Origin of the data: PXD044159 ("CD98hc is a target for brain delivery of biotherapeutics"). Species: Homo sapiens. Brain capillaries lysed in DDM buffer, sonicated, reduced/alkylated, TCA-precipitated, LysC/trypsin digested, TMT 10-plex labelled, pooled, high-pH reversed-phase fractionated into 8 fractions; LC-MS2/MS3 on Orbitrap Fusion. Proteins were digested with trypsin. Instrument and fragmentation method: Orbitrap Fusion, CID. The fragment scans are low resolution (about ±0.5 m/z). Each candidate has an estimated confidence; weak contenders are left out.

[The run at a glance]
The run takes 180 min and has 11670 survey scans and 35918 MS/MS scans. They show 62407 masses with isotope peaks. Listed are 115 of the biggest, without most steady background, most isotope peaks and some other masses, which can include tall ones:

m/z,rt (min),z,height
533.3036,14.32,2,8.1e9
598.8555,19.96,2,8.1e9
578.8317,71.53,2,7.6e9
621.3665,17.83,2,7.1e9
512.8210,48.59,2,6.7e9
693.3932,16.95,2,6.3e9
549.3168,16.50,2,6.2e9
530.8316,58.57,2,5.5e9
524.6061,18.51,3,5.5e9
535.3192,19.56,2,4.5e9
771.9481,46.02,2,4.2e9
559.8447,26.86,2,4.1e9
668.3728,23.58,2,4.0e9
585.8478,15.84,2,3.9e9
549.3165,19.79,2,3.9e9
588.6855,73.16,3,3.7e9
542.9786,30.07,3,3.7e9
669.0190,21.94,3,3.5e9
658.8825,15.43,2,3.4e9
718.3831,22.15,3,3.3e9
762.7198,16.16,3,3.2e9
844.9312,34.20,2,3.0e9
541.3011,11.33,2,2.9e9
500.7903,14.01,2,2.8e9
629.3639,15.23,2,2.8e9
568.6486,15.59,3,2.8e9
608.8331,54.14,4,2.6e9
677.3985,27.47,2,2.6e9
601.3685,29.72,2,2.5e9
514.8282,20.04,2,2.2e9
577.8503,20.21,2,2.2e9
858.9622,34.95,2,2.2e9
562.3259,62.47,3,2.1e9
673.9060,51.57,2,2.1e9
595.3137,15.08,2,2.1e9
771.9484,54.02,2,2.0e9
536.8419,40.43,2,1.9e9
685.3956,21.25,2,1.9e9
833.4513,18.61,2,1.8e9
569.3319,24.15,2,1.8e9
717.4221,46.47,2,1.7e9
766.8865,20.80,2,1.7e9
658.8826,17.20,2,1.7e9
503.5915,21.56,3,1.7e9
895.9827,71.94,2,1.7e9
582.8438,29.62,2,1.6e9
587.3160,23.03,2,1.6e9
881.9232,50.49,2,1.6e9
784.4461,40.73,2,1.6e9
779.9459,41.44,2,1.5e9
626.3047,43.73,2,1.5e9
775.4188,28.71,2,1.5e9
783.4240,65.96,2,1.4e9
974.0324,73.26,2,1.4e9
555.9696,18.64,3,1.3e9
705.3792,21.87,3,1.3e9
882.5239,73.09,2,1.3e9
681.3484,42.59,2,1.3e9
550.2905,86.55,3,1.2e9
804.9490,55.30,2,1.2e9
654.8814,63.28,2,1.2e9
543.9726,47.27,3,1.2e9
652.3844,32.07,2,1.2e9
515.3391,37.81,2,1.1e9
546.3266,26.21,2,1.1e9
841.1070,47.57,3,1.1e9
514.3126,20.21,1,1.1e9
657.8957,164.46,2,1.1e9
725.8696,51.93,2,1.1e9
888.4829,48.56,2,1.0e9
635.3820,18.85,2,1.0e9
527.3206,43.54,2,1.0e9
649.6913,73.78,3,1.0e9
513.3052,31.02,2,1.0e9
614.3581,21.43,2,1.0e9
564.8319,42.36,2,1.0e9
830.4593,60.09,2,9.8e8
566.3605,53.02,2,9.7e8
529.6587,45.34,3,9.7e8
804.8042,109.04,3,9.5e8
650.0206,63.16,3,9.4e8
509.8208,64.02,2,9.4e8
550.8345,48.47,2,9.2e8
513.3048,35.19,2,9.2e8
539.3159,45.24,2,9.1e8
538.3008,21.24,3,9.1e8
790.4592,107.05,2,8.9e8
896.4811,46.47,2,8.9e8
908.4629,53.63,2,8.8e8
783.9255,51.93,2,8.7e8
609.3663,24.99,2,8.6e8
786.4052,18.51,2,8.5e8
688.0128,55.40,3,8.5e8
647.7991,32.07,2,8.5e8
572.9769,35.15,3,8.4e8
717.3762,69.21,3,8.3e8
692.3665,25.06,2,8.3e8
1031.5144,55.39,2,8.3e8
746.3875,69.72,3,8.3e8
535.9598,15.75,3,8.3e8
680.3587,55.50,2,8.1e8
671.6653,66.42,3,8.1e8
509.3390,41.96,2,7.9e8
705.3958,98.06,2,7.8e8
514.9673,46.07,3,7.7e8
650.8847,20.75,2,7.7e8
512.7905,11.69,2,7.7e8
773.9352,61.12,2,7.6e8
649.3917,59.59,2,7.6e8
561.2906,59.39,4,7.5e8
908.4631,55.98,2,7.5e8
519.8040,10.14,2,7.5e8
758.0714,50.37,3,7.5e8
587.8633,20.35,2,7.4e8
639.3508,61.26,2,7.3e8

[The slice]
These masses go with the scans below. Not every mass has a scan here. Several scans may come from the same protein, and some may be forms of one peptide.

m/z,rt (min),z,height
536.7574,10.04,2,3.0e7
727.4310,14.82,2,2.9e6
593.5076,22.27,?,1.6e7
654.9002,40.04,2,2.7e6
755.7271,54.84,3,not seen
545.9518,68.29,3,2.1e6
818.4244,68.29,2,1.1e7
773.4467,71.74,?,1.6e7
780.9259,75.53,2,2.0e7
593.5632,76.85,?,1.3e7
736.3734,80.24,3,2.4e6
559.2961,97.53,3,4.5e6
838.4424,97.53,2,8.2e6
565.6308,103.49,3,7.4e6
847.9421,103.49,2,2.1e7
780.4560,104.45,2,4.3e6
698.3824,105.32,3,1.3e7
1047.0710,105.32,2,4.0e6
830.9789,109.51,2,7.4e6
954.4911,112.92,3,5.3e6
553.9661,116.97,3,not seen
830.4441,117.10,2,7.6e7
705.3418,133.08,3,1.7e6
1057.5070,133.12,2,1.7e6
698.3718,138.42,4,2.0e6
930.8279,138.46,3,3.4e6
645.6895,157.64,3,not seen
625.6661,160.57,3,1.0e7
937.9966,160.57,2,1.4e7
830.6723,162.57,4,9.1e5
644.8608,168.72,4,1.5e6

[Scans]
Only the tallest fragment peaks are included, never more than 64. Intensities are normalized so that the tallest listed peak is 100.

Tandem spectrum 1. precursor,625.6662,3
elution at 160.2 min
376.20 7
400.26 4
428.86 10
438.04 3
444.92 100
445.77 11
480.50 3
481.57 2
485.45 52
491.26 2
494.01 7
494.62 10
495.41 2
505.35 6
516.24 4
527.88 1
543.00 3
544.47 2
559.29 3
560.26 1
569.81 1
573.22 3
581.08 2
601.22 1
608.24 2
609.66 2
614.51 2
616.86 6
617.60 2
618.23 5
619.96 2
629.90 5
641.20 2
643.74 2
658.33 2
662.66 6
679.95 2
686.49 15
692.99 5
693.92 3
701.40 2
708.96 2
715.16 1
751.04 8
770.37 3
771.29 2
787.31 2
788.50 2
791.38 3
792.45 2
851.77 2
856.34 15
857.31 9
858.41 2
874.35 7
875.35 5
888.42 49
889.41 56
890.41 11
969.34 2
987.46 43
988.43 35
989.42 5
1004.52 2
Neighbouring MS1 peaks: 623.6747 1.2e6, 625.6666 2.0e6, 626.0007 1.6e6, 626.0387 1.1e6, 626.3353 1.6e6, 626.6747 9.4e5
Best candidate: [TMT6plex]-EALDESIPPVSFWR
Confidence in the match: 98%
Other candidates: n/a
Peak labels: 791.38 -> y6 | 888.42 -> y7 | 444.92 -> y7^2+ | 874.35 -> b6 | 987.46 -> b7 | 494.62 -> b7^2+ | 856.34 -> b6-H2O | 485.45 -> b7-H2O^2+ | 857.31 -> b6-H2O isotope | 875.35 -> b6 isotope

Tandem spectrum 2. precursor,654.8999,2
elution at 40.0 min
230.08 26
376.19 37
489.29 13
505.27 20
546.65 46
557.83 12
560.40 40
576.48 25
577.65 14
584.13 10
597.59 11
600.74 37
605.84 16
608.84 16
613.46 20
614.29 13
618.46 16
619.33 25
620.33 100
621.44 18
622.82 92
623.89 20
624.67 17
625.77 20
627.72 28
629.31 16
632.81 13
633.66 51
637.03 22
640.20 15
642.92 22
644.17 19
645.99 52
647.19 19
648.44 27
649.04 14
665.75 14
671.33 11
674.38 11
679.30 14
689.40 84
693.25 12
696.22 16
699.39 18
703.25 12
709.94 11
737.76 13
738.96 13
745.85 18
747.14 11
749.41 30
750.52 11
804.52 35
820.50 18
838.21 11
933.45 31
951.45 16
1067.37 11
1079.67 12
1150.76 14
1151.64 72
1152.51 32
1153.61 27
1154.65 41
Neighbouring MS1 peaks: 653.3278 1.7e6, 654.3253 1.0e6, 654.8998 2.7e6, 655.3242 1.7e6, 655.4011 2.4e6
Best candidate: K[TMT6plex]FDEALK[TMT6plex]
Confidence in the match: 90%
Other candidates: n/a
Peak labels: 376.19 -> y1 | 489.29 -> y2 | 560.40 -> y3 | 689.40 -> y4 | 804.52 -> y5 | 951.45 -> y6 | 505.27 -> b2 | 620.33 -> b3 | 749.41 -> b4 | 820.50 -> b5 | 933.45 -> b6 | 645.99 -> precursor-H2O^2+ | 621.44 -> b3 isotope | 750.52 -> b4 isotope

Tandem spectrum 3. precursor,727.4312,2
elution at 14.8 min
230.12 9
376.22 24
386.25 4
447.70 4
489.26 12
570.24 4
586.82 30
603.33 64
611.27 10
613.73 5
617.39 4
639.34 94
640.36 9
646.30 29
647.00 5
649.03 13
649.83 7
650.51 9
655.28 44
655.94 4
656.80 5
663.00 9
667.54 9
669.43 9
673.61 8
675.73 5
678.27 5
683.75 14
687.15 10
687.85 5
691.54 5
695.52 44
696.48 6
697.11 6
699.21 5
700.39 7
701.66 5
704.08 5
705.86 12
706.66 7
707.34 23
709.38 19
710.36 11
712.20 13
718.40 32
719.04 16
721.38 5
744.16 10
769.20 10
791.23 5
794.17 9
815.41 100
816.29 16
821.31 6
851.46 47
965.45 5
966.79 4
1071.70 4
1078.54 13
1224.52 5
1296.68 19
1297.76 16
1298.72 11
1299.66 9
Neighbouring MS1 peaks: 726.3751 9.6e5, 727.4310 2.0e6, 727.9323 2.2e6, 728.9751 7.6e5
Best candidate: SGHK[TMT6plex]PDNIK[TMT6plex]
Confidence in the match: 99%
Other candidates: n/a
Peak labels: 376.22 -> y1 | 489.26 -> y2 | 603.33 -> y3 | 815.41 -> y5 | 586.82 -> y6^2+ | 655.28 -> y7^2+ | 639.34 -> b4 | 851.46 -> b6 | 965.45 -> b7 | 1078.54 -> b8 | 700.39 -> y4-H2O | 640.36 -> b4 isotope | 816.29 -> y5 isotope

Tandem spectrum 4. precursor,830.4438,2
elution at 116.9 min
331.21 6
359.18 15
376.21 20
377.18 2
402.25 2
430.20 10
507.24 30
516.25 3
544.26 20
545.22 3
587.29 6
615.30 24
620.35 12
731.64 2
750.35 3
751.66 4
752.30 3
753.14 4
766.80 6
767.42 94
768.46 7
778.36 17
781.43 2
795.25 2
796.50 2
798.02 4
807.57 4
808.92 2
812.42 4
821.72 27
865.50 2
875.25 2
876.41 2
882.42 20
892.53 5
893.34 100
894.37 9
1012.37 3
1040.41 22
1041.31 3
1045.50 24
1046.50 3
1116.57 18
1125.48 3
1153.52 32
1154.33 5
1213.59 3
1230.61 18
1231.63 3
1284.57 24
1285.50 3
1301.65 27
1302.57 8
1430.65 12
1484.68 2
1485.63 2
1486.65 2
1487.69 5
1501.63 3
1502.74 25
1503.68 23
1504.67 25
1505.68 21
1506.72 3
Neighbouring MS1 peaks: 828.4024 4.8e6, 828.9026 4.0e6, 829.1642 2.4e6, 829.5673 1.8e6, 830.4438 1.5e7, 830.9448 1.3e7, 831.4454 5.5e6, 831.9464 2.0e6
Best candidate: [TMT6plex]-EANAYDFIMK[TMT6plex]
Confidence in the match: 99%
Other candidates: n/a
Peak labels: 376.21 -> y1 | 507.24 -> y2 | 620.35 -> y3 | 767.42 -> y4 | 882.42 -> y5 | 1045.50 -> y6 | 1116.57 -> y7 | 1230.61 -> y8 | 1301.65 -> y9 | 359.18 -> b1 | 430.20 -> b2 | 544.26 -> b3 | 615.30 -> b4 | 778.36 -> b5 | 893.34 -> b6 | 1040.41 -> b7 | 1153.52 -> b8 | 1284.57 -> b9 | 1213.59 -> y8-NH3 | 876.41 -> b6-NH3 | 331.21 -> a1 | 402.25 -> a2 | 516.25 -> a3 | 587.29 -> a4 | 1012.37 -> a7 | 1125.48 -> a8 | 821.72 -> precursor-H2O^2+ | 377.18 -> y1 isotope | 545.22 -> b3 isotope | 768.46 -> y4 isotope | 894.37 -> b6 isotope | 1041.31 -> b7 isotope | 1046.50 -> y6 isotope | 1154.33 -> b8 isotope | 1231.63 -> y8 isotope | 1285.50 -> b9 isotope | 1302.57 -> y9 isotope

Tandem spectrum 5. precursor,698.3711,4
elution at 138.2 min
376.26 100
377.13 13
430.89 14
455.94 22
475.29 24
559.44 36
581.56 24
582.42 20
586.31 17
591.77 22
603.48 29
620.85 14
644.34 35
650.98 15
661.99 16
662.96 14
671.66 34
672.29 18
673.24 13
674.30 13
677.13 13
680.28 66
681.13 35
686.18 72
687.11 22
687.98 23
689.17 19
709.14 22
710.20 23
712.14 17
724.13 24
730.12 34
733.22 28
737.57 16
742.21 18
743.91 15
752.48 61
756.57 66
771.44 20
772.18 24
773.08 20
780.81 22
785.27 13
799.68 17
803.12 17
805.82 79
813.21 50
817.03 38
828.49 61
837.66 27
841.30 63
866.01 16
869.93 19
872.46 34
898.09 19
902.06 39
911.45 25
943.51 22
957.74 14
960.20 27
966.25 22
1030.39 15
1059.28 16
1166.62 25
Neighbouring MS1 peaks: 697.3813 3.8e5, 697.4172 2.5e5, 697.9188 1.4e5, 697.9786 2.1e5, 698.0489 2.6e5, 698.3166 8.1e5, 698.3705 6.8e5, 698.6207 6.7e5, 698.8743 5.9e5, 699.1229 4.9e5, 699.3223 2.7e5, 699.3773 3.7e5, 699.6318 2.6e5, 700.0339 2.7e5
Best candidate: [TMT6plex]-LSQNSLASQEEGSLGEAWAQVK[TMT6plex]
Confidence in the match: 99%
Other candidates: n/a
Peak labels: 376.26 -> y1 | 475.29 -> y2 | 603.48 -> y3 | 430.89 -> y5^2+ | 559.44 -> y8^2+ | 687.98 -> y11^2+ | 752.48 -> y12^2+ | 817.03 -> y13^2+ | 960.20 -> y16^2+ | 672.29 -> b4 | 872.46 -> b6 | 943.51 -> b7 | 1030.39 -> b8 | 709.14 -> b11^2+ | 737.57 -> b12^2+ | 780.81 -> b13^2+ | 837.66 -> b14^2+ | 866.01 -> b15^2+ | 966.25 -> b17^2+ | 1059.28 -> b18^2+ | 586.31 -> y3-NH3 | 828.49 -> b14-H2O^2+ | 377.13 -> y1 isotope

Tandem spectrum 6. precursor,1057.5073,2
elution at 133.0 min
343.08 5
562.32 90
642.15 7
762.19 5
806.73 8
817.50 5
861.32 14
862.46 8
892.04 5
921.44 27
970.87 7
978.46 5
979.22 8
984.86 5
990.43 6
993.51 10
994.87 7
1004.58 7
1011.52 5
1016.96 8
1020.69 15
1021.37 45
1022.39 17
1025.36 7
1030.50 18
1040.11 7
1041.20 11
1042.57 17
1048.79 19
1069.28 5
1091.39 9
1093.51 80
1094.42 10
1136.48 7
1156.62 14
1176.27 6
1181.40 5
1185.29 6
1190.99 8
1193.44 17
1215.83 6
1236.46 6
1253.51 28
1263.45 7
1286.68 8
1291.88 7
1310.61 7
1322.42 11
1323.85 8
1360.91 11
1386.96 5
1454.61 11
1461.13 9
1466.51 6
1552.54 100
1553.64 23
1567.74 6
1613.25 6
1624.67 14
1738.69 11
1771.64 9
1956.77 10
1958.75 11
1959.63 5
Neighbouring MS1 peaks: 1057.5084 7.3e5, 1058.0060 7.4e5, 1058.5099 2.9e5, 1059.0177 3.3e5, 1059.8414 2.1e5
Best candidate: [TMT6plex]-LFGNMEGDC[Carbamidomethyl]PSDWK[TMT6plex]
Confidence in the match: 99%
Other candidates: n/a
Peak labels: 562.32 -> y2 | 861.32 -> y5 | 1021.37 -> y6 | 1136.48 -> y7 | 1193.44 -> y8 | 1322.42 -> y9 | 1567.74 -> y11 | 1624.67 -> y12 | 1771.64 -> y13 | 343.08 -> b1 | 921.44 -> b6 | 978.46 -> b7 | 1093.51 -> b8 | 1253.51 -> b9 | 1552.54 -> b12 | 1738.69 -> b13 | 1236.46 -> b9-NH3 | 1048.79 -> precursor-H2O^2+ | 862.46 -> y5 isotope | 1022.39 -> y6 isotope | 1094.42 -> b8 isotope | 1553.64 -> b12 isotope

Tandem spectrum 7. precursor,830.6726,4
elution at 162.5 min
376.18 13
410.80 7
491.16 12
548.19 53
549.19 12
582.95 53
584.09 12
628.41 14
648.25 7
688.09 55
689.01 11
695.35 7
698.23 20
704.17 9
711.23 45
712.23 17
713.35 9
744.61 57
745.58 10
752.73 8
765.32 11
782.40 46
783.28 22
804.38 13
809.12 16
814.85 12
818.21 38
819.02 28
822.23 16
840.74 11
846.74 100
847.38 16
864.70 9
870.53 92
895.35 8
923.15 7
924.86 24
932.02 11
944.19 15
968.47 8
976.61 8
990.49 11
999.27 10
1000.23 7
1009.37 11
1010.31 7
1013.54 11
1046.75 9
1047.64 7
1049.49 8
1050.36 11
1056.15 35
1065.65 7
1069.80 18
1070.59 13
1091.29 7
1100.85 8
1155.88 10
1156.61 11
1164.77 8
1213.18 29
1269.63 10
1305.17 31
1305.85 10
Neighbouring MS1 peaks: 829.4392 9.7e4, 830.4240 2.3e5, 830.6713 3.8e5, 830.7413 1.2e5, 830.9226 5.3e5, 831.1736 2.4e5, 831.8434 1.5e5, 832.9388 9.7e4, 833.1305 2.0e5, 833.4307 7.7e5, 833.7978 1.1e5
Best candidate: [TMT6plex]-AHLGIVSQEPILFDC[Carbamidomethyl]SIAENIAYGDNSR as its M+1 isotope
Confidence in the match: 70%
Other candidates: [TMT6plex]-AHLGIVSQEPILFDC[Carbamidomethyl]SIAEN[Deamidated]IAYGDNSR (25%)
The 1 Da shift has two readings: isotope or deamidation.
Peak labels (best match): 376.18 -> y3 | 491.16 -> y4 | 548.19 -> y5 | 711.23 -> y6 | 782.40 -> y7 | 895.35 -> y8 | 1009.37 -> y9 | 410.80 -> b6^2+ | 1164.77 -> b9 | 582.95 -> b9^2+ | 688.09 -> b11^2+ | 744.61 -> b12^2+ | 818.21 -> b13^2+ | 999.27 -> b16^2+ | 1091.29 -> b18^2+ | 1155.88 -> b19^2+ | 1269.63 -> b21^2+ | 1305.17 -> b22^2+ | 765.32 -> y7-NH3 | 1046.75 -> b17-H2O^2+ | 549.19 -> y5 isotope | 712.23 -> y6 isotope | 783.28 -> y7 isotope | 1010.31 -> y9 isotope

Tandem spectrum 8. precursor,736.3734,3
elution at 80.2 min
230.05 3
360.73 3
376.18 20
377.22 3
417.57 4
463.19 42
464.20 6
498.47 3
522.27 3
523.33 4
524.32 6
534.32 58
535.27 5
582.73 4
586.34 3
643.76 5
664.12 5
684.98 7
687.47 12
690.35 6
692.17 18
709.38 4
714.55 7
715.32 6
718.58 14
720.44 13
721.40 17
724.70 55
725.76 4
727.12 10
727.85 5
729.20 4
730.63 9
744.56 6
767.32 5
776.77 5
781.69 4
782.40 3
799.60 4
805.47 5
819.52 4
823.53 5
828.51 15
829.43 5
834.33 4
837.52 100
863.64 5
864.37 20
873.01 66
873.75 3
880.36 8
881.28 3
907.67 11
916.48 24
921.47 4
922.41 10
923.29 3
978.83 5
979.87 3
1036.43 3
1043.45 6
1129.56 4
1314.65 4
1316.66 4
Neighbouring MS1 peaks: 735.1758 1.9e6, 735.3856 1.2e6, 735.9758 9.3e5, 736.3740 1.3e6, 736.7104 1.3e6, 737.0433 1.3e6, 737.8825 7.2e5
Best candidate: HPVTGQFLYQDSNWASK[TMT6plex]
Confidence in the match: 99%
Other candidates: n/a
Peak labels: 376.18 -> y1 | 463.19 -> y2 | 534.32 -> y3 | 720.44 -> y4 | 360.73 -> y4^2+ | 834.33 -> y5 | 921.47 -> y6 | 1036.43 -> y7 | 582.73 -> y8^2+ | 767.32 -> b7 | 880.36 -> b8 | 1043.45 -> b9 | 522.27 -> b9^2+ | 586.34 -> b10^2+ | 643.76 -> b11^2+ | 687.47 -> b12^2+ | 837.52 -> b14^2+ | 873.01 -> b15^2+ | 916.48 -> b16^2+ | 828.51 -> b14-H2O^2+ | 864.37 -> b15-NH3^2+ or b15-H2O^2+ | 907.67 -> b16-H2O^2+ or b16-NH3^2+ | 730.63 -> precursor-H2O^3+ | 377.22 -> y1 isotope | 535.27 -> y3 isotope | 881.28 -> b8 isotope

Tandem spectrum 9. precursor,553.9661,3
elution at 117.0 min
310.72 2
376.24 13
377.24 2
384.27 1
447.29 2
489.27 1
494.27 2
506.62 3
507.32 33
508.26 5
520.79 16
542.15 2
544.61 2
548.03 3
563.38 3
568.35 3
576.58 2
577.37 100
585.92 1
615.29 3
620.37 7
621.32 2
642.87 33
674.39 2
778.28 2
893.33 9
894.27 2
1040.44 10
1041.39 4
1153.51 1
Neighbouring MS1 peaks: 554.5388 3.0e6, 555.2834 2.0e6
Same neutral mass as scan 4, at another charge and at about the same time. The peaks in common include scan 4's b4, b5, b6, b7, b8, y1, y2 and y3.
Best candidate: [TMT6plex]-EANAYDFIMK[TMT6plex]
Confidence in the match: 99%
Other candidates: n/a
Peak labels: 376.24 -> y1 | 507.32 -> y2 | 620.37 -> y3 | 615.29 -> b4 | 778.28 -> b5 | 893.33 -> b6 | 1040.44 -> b7 | 520.79 -> b7^2+ | 1153.51 -> b8 | 577.37 -> b8^2+ | 642.87 -> b9^2+ | 568.35 -> b8-H2O^2+ | 548.03 -> precursor-H2O^3+ | 377.24 -> y1 isotope | 508.26 -> y2 isotope | 621.32 -> y3 isotope | 894.27 -> b6 isotope | 1041.39 -> b7 isotope

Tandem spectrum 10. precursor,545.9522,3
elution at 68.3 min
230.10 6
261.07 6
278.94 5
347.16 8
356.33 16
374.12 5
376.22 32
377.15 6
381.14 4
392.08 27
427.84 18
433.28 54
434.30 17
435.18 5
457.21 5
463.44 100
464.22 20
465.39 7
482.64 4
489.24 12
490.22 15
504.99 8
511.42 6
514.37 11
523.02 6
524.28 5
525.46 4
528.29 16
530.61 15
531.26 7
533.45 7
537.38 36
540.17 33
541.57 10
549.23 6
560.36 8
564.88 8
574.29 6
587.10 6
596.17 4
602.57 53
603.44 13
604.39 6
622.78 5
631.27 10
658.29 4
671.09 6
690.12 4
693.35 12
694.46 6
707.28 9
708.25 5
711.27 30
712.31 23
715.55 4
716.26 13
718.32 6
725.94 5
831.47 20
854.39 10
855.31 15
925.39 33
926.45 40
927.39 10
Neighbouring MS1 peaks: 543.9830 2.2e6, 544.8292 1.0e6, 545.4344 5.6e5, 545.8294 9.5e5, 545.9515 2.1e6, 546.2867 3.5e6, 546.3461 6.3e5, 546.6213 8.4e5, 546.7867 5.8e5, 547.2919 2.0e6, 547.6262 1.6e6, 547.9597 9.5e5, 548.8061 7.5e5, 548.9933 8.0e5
Best candidate: [TMT6plex]-GYEQFAYDGK[TMT6plex]
Confidence in the match: 98%
Other candidates: n/a
Peak labels: 376.22 -> y1 | 433.28 -> y2 | 711.27 -> y4 | 356.33 -> y4^2+ | 392.08 -> y5^2+ | 707.28 -> b4 | 854.39 -> b5 | 427.84 -> b5^2+ | 925.39 -> b6 | 463.44 -> b6^2+ | 602.57 -> b8^2+ | 631.27 -> b9^2+ | 531.26 -> y3-NH3 | 693.35 -> y4-H2O | 540.17 -> precursor-H2O^3+ | 377.15 -> y1 isotope | 434.30 -> y2 isotope | 694.46 -> y4-H2O isotope | 708.25 -> b4 isotope

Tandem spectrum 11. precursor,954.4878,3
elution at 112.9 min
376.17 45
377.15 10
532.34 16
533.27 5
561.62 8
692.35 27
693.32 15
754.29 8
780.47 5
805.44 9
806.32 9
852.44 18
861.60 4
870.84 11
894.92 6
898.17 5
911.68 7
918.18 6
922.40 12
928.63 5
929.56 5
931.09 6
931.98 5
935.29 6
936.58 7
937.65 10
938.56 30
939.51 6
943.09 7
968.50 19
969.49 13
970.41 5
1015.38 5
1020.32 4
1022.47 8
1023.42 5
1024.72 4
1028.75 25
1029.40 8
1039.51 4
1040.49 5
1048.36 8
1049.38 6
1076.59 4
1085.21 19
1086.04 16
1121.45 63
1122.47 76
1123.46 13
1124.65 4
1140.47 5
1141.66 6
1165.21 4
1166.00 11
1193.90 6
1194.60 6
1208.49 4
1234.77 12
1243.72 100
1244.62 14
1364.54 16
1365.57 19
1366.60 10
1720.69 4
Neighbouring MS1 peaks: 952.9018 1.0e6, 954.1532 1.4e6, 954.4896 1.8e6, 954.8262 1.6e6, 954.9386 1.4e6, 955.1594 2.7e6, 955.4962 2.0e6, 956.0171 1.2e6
Best candidate: [TMT6plex]-TYN[Deamidated]TNAQVPDSAGTATAYLC[Carbamidomethyl]GVK[TMT6plex]
Confidence in the match: 35%
Other candidates: [TMT6plex]-TYNTNAQ[Deamidated]VPDSAGTATAYLC[Carbamidomethyl]GVK[TMT6plex] (15%); [TMT6plex]-TYNTN[Deamidated]AQVPDSAGTATAYLC[Carbamidomethyl]GVK[TMT6plex] (15%); something else (35%)
The fragments leave the site open.
Peak labels (best match): 376.17 -> y1 | 532.34 -> y3 | 692.35 -> y4 | 805.44 -> y5 | 968.50 -> y6 | 1039.51 -> y7 | 1140.47 -> y8 | 870.84 -> y15^2+ | 1122.47 -> b8 | 1028.75 -> b18^2+ | 1166.00 -> b20^2+ | 1243.72 -> b22^2+ | 1022.47 -> y7-NH3 | 852.44 -> b15-H2O^2+ | 938.56 -> b17-H2O^2+ | 1234.77 -> b22-H2O^2+ | 377.15 -> y1 isotope | 533.27 -> y3 isotope | 969.49 -> y6 isotope | 1123.46 -> b8 isotope

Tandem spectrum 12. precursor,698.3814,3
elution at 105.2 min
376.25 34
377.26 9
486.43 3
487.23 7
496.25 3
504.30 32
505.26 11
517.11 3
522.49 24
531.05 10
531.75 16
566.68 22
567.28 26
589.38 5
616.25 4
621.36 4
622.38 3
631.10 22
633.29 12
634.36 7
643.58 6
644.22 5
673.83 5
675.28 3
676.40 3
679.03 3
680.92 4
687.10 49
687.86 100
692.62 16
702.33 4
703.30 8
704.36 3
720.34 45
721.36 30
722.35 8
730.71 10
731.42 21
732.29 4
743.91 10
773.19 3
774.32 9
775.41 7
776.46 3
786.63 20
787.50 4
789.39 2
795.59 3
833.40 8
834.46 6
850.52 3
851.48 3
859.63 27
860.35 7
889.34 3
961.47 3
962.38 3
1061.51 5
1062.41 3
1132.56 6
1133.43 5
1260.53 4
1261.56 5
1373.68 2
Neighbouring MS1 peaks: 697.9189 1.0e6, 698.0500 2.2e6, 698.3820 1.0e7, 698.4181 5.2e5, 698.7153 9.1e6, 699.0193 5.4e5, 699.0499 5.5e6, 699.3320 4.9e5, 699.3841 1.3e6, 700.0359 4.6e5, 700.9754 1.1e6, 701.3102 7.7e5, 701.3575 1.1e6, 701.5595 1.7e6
Best candidate: [TMT6plex]-SWTAVDTAAQISEQK[TMT6plex]
Confidence in the match: 99%
Other candidates: n/a
Peak labels: 376.25 -> y1 | 504.30 -> y2 | 633.29 -> y3 | 720.34 -> y4 | 833.40 -> y5 | 961.47 -> y6 | 675.28 -> b4 | 774.32 -> b5 | 889.34 -> b6 | 1061.51 -> b8 | 531.75 -> b8^2+ | 1132.56 -> b9 | 567.28 -> b9^2+ | 1260.53 -> b10 | 631.10 -> b10^2+ | 1373.68 -> b11 | 687.86 -> b11^2+ | 730.71 -> b12^2+ | 859.63 -> b14^2+ | 616.25 -> y3-NH3 | 702.33 -> y4-H2O | 703.30 -> y4-NH3 | 522.49 -> b8-H2O^2+ | 692.62 -> precursor-H2O^3+ | 377.26 -> y1 isotope | 505.26 -> y2 isotope | 634.36 -> y3 isotope | 704.36 -> y4-NH3 isotope | 1062.41 -> b8 isotope

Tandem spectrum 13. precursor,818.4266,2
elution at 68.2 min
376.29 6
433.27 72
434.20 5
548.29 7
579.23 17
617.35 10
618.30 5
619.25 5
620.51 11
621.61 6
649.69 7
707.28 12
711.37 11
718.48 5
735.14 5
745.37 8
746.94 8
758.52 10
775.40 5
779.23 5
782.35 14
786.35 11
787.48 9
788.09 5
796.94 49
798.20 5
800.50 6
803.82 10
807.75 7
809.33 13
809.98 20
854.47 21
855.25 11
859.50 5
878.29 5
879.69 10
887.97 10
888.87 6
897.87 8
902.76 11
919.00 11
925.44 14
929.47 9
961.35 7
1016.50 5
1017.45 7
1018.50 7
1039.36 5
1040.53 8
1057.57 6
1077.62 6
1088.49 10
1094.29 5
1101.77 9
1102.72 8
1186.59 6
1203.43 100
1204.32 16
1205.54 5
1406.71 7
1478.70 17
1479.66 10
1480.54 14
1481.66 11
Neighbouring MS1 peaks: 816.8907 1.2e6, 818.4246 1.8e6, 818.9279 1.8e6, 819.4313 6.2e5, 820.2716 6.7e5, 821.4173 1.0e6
Same neutral mass as scan 10, in a different charge state and at about the same time. Recurring here: scan 10's b4, b5, b6, y1, y2 and y4.
Best candidate: [TMT6plex]-GYEQFAYDGK[TMT6plex]
Confidence in the match: 99%
Other candidates: n/a
Peak labels: 376.29 -> y1 | 433.27 -> y2 | 548.29 -> y3 | 711.37 -> y4 | 782.35 -> y5 | 929.47 -> y6 | 1057.57 -> y7 | 579.23 -> b3 | 707.28 -> b4 | 854.47 -> b5 | 925.44 -> b6 | 1088.49 -> b7 | 1203.43 -> b8 | 1040.53 -> y7-NH3 | 809.33 -> precursor-H2O^2+ | 434.20 -> y2 isotope | 1204.32 -> b8 isotope

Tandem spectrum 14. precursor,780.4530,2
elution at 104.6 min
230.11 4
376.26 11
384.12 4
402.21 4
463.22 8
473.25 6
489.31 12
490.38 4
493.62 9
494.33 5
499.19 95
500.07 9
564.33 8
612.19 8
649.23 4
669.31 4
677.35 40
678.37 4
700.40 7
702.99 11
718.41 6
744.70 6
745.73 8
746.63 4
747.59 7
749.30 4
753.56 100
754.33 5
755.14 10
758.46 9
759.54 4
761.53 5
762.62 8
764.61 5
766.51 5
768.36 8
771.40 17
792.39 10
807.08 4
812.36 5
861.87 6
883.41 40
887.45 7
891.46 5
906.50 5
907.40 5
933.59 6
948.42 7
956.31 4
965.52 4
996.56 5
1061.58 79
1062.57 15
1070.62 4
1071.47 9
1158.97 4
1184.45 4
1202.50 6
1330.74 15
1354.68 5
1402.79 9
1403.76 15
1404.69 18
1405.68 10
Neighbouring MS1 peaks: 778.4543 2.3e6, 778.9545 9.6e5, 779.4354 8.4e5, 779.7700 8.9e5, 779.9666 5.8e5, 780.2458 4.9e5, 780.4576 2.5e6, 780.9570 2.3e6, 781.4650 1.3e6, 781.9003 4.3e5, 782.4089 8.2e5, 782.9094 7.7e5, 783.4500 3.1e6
Best candidate: [TMT6plex]-PGDLGVDLTSK[TMT6plex]
Confidence in the match: 99%
Other candidates: n/a
Peak labels: 376.26 -> y1 | 463.22 -> y2 | 564.33 -> y3 | 677.35 -> y4 | 792.39 -> y5 | 891.46 -> y6 | 948.42 -> y7 | 1061.58 -> y8 | 384.12 -> b2 | 499.19 -> b3 | 612.19 -> b4 | 669.31 -> b5 | 768.36 -> b6 | 883.41 -> b7 | 996.56 -> b8 | 1184.45 -> b10 | 771.40 -> precursor-H2O^2+ | 500.07 -> b3 isotope | 678.37 -> y4 isotope | 1062.57 -> y8 isotope

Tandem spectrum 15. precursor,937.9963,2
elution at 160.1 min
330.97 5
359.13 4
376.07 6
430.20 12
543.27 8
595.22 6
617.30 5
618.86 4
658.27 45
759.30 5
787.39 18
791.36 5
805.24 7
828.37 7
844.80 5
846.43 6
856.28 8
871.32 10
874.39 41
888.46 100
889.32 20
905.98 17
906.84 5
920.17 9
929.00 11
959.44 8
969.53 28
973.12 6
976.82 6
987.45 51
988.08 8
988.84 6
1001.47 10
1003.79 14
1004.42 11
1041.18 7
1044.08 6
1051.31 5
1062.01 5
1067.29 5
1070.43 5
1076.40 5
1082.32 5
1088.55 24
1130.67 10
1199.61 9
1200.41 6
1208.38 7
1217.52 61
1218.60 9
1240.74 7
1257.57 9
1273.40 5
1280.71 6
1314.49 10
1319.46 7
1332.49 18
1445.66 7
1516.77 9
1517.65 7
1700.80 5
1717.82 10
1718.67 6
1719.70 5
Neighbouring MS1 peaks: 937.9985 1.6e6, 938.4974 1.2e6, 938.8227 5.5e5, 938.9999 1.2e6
The same neutral mass as scan 1, in a different charge state and at about the same time. The peaks in common include scan 1's b6, b7, y6 and y7.
Best candidate: [TMT6plex]-EALDESIPPVSFWR
Confidence in the match: 99%
Other candidates: n/a
Peak labels: 595.22 -> y4 | 791.36 -> y6 | 888.46 -> y7 | 1001.47 -> y8 | 1088.55 -> y9 | 1217.52 -> y10 | 1332.49 -> y11 | 1445.66 -> y12 | 1516.77 -> y13 | 359.13 -> b1 | 430.20 -> b2 | 543.27 -> b3 | 658.27 -> b4 | 787.39 -> b5 | 874.39 -> b6 | 987.45 -> b7 | 1280.71 -> b10 | 1700.80 -> b13 | 871.32 -> y7-NH3 | 1199.61 -> y10-H2O | 856.28 -> b6-H2O | 969.53 -> b7-H2O | 846.43 -> a6 | 959.44 -> a7 | 929.00 -> precursor-H2O^2+ | 889.32 -> y7 isotope | 1218.60 -> y10 isotope | 1517.65 -> y13 isotope

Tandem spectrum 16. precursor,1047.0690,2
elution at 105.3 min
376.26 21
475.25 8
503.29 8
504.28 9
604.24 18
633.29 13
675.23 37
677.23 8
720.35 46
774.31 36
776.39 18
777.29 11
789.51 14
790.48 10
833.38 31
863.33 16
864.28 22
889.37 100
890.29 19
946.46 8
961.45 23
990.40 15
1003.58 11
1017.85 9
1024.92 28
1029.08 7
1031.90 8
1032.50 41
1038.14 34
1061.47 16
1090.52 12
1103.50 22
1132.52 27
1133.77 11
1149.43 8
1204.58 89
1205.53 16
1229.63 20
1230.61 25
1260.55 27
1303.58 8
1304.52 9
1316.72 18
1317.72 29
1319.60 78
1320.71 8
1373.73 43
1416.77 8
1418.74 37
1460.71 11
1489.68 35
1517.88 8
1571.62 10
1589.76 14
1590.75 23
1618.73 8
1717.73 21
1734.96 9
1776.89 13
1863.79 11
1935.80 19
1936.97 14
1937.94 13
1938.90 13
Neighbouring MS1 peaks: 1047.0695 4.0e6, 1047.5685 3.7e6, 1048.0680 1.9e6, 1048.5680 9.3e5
The same neutral mass as scan 12, in a different charge state and at about the same time. Shared peaks include scan 12's b10, b11, y1, y2, y3, y4, y5 and y6.
Best candidate: [TMT6plex]-SWTAVDTAAQISEQK[TMT6plex]
Confidence in the match: 99%
Other candidates: n/a
Peak labels: 376.26 -> y1 | 504.28 -> y2 | 633.29 -> y3 | 720.35 -> y4 | 833.38 -> y5 | 961.45 -> y6 | 1032.50 -> y7 | 1103.50 -> y8 | 1204.58 -> y9 | 1319.60 -> y10 | 1418.74 -> y11 | 1489.68 -> y12 | 1590.75 -> y13 | 1776.89 -> y14 | 503.29 -> b2 | 604.24 -> b3 | 675.23 -> b4 | 774.31 -> b5 | 889.37 -> b6 | 990.40 -> b7 | 1061.47 -> b8 | 1132.52 -> b9 | 1260.55 -> b10 | 1373.73 -> b11 | 1460.71 -> b12 | 1589.76 -> b13 | 1717.73 -> b14 | 1571.62 -> b13-H2O | 475.25 -> a2 | 1038.14 -> precursor-H2O^2+ | 890.29 -> b6 isotope | 1205.53 -> y9 isotope | 1320.71 -> y10 isotope

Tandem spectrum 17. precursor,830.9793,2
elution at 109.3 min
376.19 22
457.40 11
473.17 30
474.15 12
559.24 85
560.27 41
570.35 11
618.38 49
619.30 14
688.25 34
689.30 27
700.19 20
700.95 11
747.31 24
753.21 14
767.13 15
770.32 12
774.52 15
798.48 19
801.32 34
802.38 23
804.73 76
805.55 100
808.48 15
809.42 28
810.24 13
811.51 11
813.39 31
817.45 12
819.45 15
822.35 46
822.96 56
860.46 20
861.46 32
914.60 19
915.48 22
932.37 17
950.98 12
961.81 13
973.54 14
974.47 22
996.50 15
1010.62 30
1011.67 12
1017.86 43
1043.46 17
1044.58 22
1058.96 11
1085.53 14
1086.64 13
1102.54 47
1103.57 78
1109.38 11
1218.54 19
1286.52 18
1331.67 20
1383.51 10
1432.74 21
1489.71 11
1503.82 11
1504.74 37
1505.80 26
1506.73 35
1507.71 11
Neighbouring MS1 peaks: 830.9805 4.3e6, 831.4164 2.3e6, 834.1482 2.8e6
Best candidate: [TMT6plex]-TLDEILENQK[TMT6plex]
Confidence in the match: 80%
Other candidates: something else (20%)
Peak labels: 376.19 -> y1 | 618.38 -> y3 | 747.31 -> y4 | 860.46 -> y5 | 973.54 -> y6 | 1102.54 -> y7 | 559.24 -> b3 | 688.25 -> b4 | 801.32 -> b5 | 914.60 -> b6 | 1043.46 -> b7 | 1085.53 -> y7-NH3 | 822.35 -> precursor-H2O^2+ | 822.96 -> precursor-NH3^2+ | 560.27 -> b3 isotope | 619.30 -> y3 isotope

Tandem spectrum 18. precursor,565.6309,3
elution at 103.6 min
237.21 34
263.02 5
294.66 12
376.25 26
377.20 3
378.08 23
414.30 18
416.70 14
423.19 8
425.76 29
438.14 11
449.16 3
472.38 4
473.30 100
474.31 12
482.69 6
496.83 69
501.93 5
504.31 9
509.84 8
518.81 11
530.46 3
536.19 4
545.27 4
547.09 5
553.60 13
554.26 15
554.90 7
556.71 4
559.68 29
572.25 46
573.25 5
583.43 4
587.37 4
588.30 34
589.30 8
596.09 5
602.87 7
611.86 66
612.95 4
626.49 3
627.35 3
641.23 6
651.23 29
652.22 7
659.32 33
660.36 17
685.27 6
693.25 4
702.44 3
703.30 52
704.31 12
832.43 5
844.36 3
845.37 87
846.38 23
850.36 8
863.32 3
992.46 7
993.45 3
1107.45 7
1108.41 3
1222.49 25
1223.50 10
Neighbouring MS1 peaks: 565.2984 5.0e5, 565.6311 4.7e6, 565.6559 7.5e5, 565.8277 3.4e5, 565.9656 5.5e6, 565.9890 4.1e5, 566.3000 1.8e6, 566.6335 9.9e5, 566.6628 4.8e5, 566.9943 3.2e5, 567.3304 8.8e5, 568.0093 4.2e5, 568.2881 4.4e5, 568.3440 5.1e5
Best candidate: [TMT6plex]-QDVSWFDDPK[TMT6plex]
Confidence in the match: 99%
Other candidates: n/a
Peak labels: 376.25 -> y1 | 473.30 -> y2 | 588.30 -> y3 | 294.66 -> y3^2+ | 703.30 -> y4 | 850.36 -> y5 | 425.76 -> y5^2+ | 518.81 -> y6^2+ | 572.25 -> b3 | 659.32 -> b4 | 845.37 -> b5 | 423.19 -> b5^2+ | 992.46 -> b6 | 496.83 -> b6^2+ | 1107.45 -> b7 | 685.27 -> y4-H2O | 832.43 -> y5-H2O | 416.70 -> y5-H2O^2+ | 509.84 -> y6-H2O^2+ | 641.23 -> b4-H2O | 414.30 -> b5-H2O^2+ | 545.27 -> b7-H2O^2+ | 651.23 -> b9-H2O^2+ | 237.21 -> y2^2+ or b2^2+ | 554.26 -> b3-H2O or b7^2+ | 611.86 -> y8^2+ or b8^2+ | 1222.49 -> b8 or y8 | 559.68 -> precursor-H2O^3+ | 377.20 -> y1 isotope | 474.31 -> y2 isotope | 573.25 -> b3 isotope | 589.30 -> y3 isotope | 704.31 -> y4 isotope | 846.38 -> b5 isotope | 993.45 -> b6 isotope | 1108.41 -> b7 isotope

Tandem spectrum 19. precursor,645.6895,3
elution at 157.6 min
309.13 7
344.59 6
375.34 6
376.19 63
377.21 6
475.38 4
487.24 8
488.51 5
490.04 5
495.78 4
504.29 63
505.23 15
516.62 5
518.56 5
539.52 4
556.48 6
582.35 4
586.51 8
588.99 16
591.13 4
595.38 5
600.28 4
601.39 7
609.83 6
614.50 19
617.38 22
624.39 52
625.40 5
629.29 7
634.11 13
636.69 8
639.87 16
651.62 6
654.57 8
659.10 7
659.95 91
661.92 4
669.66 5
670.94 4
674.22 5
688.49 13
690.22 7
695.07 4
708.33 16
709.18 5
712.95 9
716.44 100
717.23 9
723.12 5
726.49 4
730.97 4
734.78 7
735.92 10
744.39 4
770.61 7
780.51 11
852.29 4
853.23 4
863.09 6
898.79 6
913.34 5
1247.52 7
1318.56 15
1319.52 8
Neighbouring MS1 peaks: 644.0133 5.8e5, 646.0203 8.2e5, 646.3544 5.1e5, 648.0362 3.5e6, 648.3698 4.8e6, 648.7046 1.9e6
Best candidate: [TMT6plex]-EMDREASQAALQK[TMT6plex]
Confidence in the match: 85%
Other candidates: something else (15%)
Peak labels: 376.19 -> y1 | 504.29 -> y2 | 617.38 -> y3 | 309.13 -> y3^2+ | 688.49 -> y4 | 588.99 -> b8^2+ | 1247.52 -> b9 | 624.39 -> b9^2+ | 1318.56 -> b10 | 659.95 -> b10^2+ | 716.44 -> b11^2+ | 780.51 -> b12^2+ | 487.24 -> y2-NH3 | 744.39 -> b4-NH3 | 639.87 -> precursor-H2O^3+ | 377.21 -> y1 isotope | 505.23 -> y2 isotope | 1319.52 -> b10 isotope

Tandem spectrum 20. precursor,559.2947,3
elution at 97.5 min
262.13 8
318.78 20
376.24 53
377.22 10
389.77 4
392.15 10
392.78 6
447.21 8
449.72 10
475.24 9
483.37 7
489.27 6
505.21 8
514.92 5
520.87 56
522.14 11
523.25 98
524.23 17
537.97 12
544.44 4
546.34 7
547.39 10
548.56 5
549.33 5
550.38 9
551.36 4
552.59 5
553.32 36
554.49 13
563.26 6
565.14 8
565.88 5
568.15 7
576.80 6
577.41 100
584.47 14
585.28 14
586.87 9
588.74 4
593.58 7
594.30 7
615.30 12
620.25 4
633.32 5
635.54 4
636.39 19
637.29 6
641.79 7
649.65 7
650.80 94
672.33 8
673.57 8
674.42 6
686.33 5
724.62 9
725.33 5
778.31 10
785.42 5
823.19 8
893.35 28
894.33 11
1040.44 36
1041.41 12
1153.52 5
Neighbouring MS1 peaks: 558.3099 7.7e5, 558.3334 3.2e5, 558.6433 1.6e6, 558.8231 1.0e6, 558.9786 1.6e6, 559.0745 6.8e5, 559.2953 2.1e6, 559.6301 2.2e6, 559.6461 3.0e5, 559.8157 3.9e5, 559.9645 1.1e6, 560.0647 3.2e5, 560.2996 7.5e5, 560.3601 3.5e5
Compared with scan 9, this peptide measures about 15.99 Da heavier. The peaks in common include scan 9's b4, b5, b6, b7, b7^2+, b8, b8^2+ and y1. Shifted by that mass, divided by the ion's charge: scan 9's b9^2+ to 650.80, y2 to 523.25, y3 to 636.39.
Best candidate: [TMT6plex]-EANAYDFIM[Oxidation]K[TMT6plex]
Confidence in the match: 99%
Other candidates: n/a
Peak labels: 376.24 -> y1 | 523.25 -> y2 | 262.13 -> y2^2+ | 636.39 -> y3 | 318.78 -> y3^2+ | 392.15 -> y4^2+ | 449.72 -> y5^2+ | 615.30 -> b4 | 778.31 -> b5 | 389.77 -> b5^2+ | 893.35 -> b6 | 447.21 -> b6^2+ | 1040.44 -> b7 | 520.87 -> b7^2+ | 1153.52 -> b8 | 577.41 -> b8^2+ | 650.80 -> b9^2+ | 505.21 -> y2-H2O | 641.79 -> b9-H2O^2+ | 553.32 -> precursor-H2O^3+ | 377.22 -> y1 isotope | 524.23 -> y2 isotope | 637.29 -> y3 isotope | 894.33 -> b6 isotope | 1041.41 -> b7 isotope

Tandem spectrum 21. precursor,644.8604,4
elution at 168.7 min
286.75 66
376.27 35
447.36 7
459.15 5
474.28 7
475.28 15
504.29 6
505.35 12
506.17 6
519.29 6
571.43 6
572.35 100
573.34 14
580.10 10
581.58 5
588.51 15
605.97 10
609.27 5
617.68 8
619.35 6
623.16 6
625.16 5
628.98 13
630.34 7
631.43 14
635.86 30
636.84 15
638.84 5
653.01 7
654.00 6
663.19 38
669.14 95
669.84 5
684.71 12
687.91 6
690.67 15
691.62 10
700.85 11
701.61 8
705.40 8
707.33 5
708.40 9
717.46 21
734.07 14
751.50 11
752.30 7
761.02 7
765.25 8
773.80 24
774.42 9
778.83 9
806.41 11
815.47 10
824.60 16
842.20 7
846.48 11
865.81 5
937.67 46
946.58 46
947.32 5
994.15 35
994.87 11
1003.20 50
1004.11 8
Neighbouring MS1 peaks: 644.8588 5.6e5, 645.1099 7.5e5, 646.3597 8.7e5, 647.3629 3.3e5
Best candidate: [TMT6plex]-LFLNETQTQEITEDIPVK[TMT6plex]
Confidence in the match: 99%
Other candidates: n/a
Peak labels: 376.27 -> y1 | 475.28 -> y2 | 572.35 -> y3 | 286.75 -> y3^2+ | 700.85 -> y10^2+ | 751.50 -> y11^2+ | 846.48 -> b5 | 947.32 -> b6 | 653.01 -> b9^2+ | 773.80 -> b11^2+ | 824.60 -> b12^2+ | 946.58 -> b14^2+ | 1003.20 -> b15^2+ | 708.40 -> b10-H2O^2+ | 937.67 -> b14-H2O^2+ | 994.15 -> b15-H2O^2+ | 717.46 -> b4 or b10^2+ | 815.47 -> y12^2+ or b12-H2O^2+ | 573.34 -> y3 isotope

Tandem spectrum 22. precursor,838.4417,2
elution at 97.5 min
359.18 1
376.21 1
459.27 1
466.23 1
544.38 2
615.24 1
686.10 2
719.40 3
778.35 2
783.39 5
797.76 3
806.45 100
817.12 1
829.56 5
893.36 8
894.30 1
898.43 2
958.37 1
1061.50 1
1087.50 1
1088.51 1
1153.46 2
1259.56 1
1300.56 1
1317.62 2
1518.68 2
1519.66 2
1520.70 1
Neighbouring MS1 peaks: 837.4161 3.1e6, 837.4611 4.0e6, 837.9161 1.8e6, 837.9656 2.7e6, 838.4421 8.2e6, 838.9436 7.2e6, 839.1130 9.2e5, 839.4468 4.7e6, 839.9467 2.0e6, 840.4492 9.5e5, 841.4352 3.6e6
Same neutral mass as scan 20, in a different charge state and at about the same time. The peaks in common include scan 20's b4, b5, b6, b8 and y1.
Best candidate: [TMT6plex]-EANAYDFIM[Oxidation]K[TMT6plex]
Confidence in the match: 99%
Other candidates: n/a
Peak labels: 376.21 -> y1 | 783.39 -> y4 | 544.38 -> b3 | 615.24 -> b4 | 778.35 -> b5 | 893.36 -> b6 | 1153.46 -> b8 | 829.56 -> precursor-H2O^2+ | 894.30 -> b6 isotope

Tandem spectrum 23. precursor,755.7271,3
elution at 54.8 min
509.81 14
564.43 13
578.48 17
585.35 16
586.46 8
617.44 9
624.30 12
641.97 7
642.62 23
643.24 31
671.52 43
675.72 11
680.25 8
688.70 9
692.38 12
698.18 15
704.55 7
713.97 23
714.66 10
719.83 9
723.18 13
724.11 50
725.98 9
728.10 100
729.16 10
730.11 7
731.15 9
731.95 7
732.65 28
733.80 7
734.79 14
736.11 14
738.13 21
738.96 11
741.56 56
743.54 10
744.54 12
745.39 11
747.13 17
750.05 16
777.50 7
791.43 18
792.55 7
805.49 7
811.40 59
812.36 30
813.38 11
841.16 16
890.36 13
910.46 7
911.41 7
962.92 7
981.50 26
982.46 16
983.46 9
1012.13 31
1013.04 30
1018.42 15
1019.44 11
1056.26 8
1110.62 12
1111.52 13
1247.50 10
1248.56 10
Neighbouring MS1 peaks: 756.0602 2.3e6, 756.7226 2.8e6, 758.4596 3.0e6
Best candidate: [TMT6plex]-YTC[Carbamidomethyl]HVQHEGLPEPVTLR
Confidence in the match: 99%
Other candidates: n/a
Peak labels: 585.35 -> y5 | 811.40 -> y7 | 981.50 -> y9 | 1110.62 -> y10 | 624.30 -> y11^2+ | 738.13 -> y13^2+ | 791.43 -> b4 | 890.36 -> b5 | 1018.42 -> b6 | 509.81 -> b6^2+ | 578.48 -> b7^2+ | 643.24 -> b8^2+ | 671.52 -> b9^2+ | 728.10 -> b10^2+ | 841.16 -> b12^2+ | 586.46 -> y5 isotope | 792.55 -> b4 isotope | 812.36 -> y7 isotope | 982.46 -> y9 isotope | 1019.44 -> b6 isotope

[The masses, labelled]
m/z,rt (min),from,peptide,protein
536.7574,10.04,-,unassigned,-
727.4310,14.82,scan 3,SGHK[TMT6plex]PDNIK[TMT6plex],ABCB1
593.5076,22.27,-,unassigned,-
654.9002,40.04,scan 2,K[TMT6plex]FDEALK[TMT6plex],PFKM
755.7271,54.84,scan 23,[TMT6plex]-YTC[Carbamidomethyl]HVQHEGLPEPVTLR,HLA-E
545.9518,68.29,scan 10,[TMT6plex]-GYEQFAYDGK[TMT6plex],HLA-E
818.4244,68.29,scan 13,[TMT6plex]-GYEQFAYDGK[TMT6plex],HLA-E
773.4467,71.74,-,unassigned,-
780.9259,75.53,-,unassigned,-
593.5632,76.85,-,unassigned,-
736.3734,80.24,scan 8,HPVTGQFLYQDSNWASK[TMT6plex],TFRC
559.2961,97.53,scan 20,[TMT6plex]-EANAYDFIM[Oxidation]K[TMT6plex],ABCB1
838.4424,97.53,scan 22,[TMT6plex]-EANAYDFIM[Oxidation]K[TMT6plex],ABCB1
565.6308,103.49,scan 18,[TMT6plex]-QDVSWFDDPK[TMT6plex],ABCB1
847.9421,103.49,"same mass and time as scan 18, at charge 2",[TMT6plex]-QDVSWFDDPK[TMT6plex],ABCB1
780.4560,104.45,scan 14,[TMT6plex]-PGDLGVDLTSK[TMT6plex],ETFB
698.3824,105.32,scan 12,[TMT6plex]-SWTAVDTAAQISEQK[TMT6plex],HLA-E
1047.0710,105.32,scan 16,[TMT6plex]-SWTAVDTAAQISEQK[TMT6plex],HLA-E
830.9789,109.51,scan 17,[TMT6plex]-TLDEILENQK[TMT6plex] (uncertain),-
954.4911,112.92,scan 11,[TMT6plex]-TYN[Deamidated]TNAQVPDSAGTATAYLC[Carbamidomethyl]GVK[TMT6plex] (only a guess),"ALPL, if the peptide is right"
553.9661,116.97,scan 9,[TMT6plex]-EANAYDFIMK[TMT6plex],ABCB1
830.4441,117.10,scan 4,[TMT6plex]-EANAYDFIMK[TMT6plex],ABCB1
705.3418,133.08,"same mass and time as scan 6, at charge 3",[TMT6plex]-LFGNMEGDC[Carbamidomethyl]PSDWK[TMT6plex],TFRC
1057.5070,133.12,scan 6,[TMT6plex]-LFGNMEGDC[Carbamidomethyl]PSDWK[TMT6plex],TFRC
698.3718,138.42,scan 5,[TMT6plex]-LSQNSLASQEEGSLGEAWAQVK[TMT6plex],GAS7
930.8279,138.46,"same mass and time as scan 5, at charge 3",[TMT6plex]-LSQNSLASQEEGSLGEAWAQVK[TMT6plex],GAS7
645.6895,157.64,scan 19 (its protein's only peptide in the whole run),[TMT6plex]-EMDREASQAALQK[TMT6plex],CES2 (rests on one peptide)
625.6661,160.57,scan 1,[TMT6plex]-EALDESIPPVSFWR,ABCB1
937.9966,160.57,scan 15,[TMT6plex]-EALDESIPPVSFWR,ABCB1
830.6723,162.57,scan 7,[TMT6plex]-AHLGIVSQEPILFDC[Carbamidomethyl]SIAENIAYGDNSR as its M+1 isotope (uncertain),ABCB1
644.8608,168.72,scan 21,[TMT6plex]-LFLNETQTQEITEDIPVK[TMT6plex],IARS1

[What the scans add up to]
- Scans 1, 3, 4, 7, 9, 15, 18, 20 and 22: 5 peptides of ATP-dependent translocase ABCB1 (ABCB1, P08183). These scans cover residues 381-389, 506-515, 686-699, 799-808 and 1111-1138 of its 1280 residues.
- Scans 6 and 8: 2 peptides of Transferrin receptor protein 1 (TFRC, P02786). These scans cover residues 345-358 and 515-531 of its 760 residues.
- Scans 10, 12, 13, 16 and 23: 3 peptides of HLA class I histocompatibility antigen, alpha chain E (HLA-E, P13747). These scans cover residues 133-142, 153-167 and 278-294 of its 358 residues.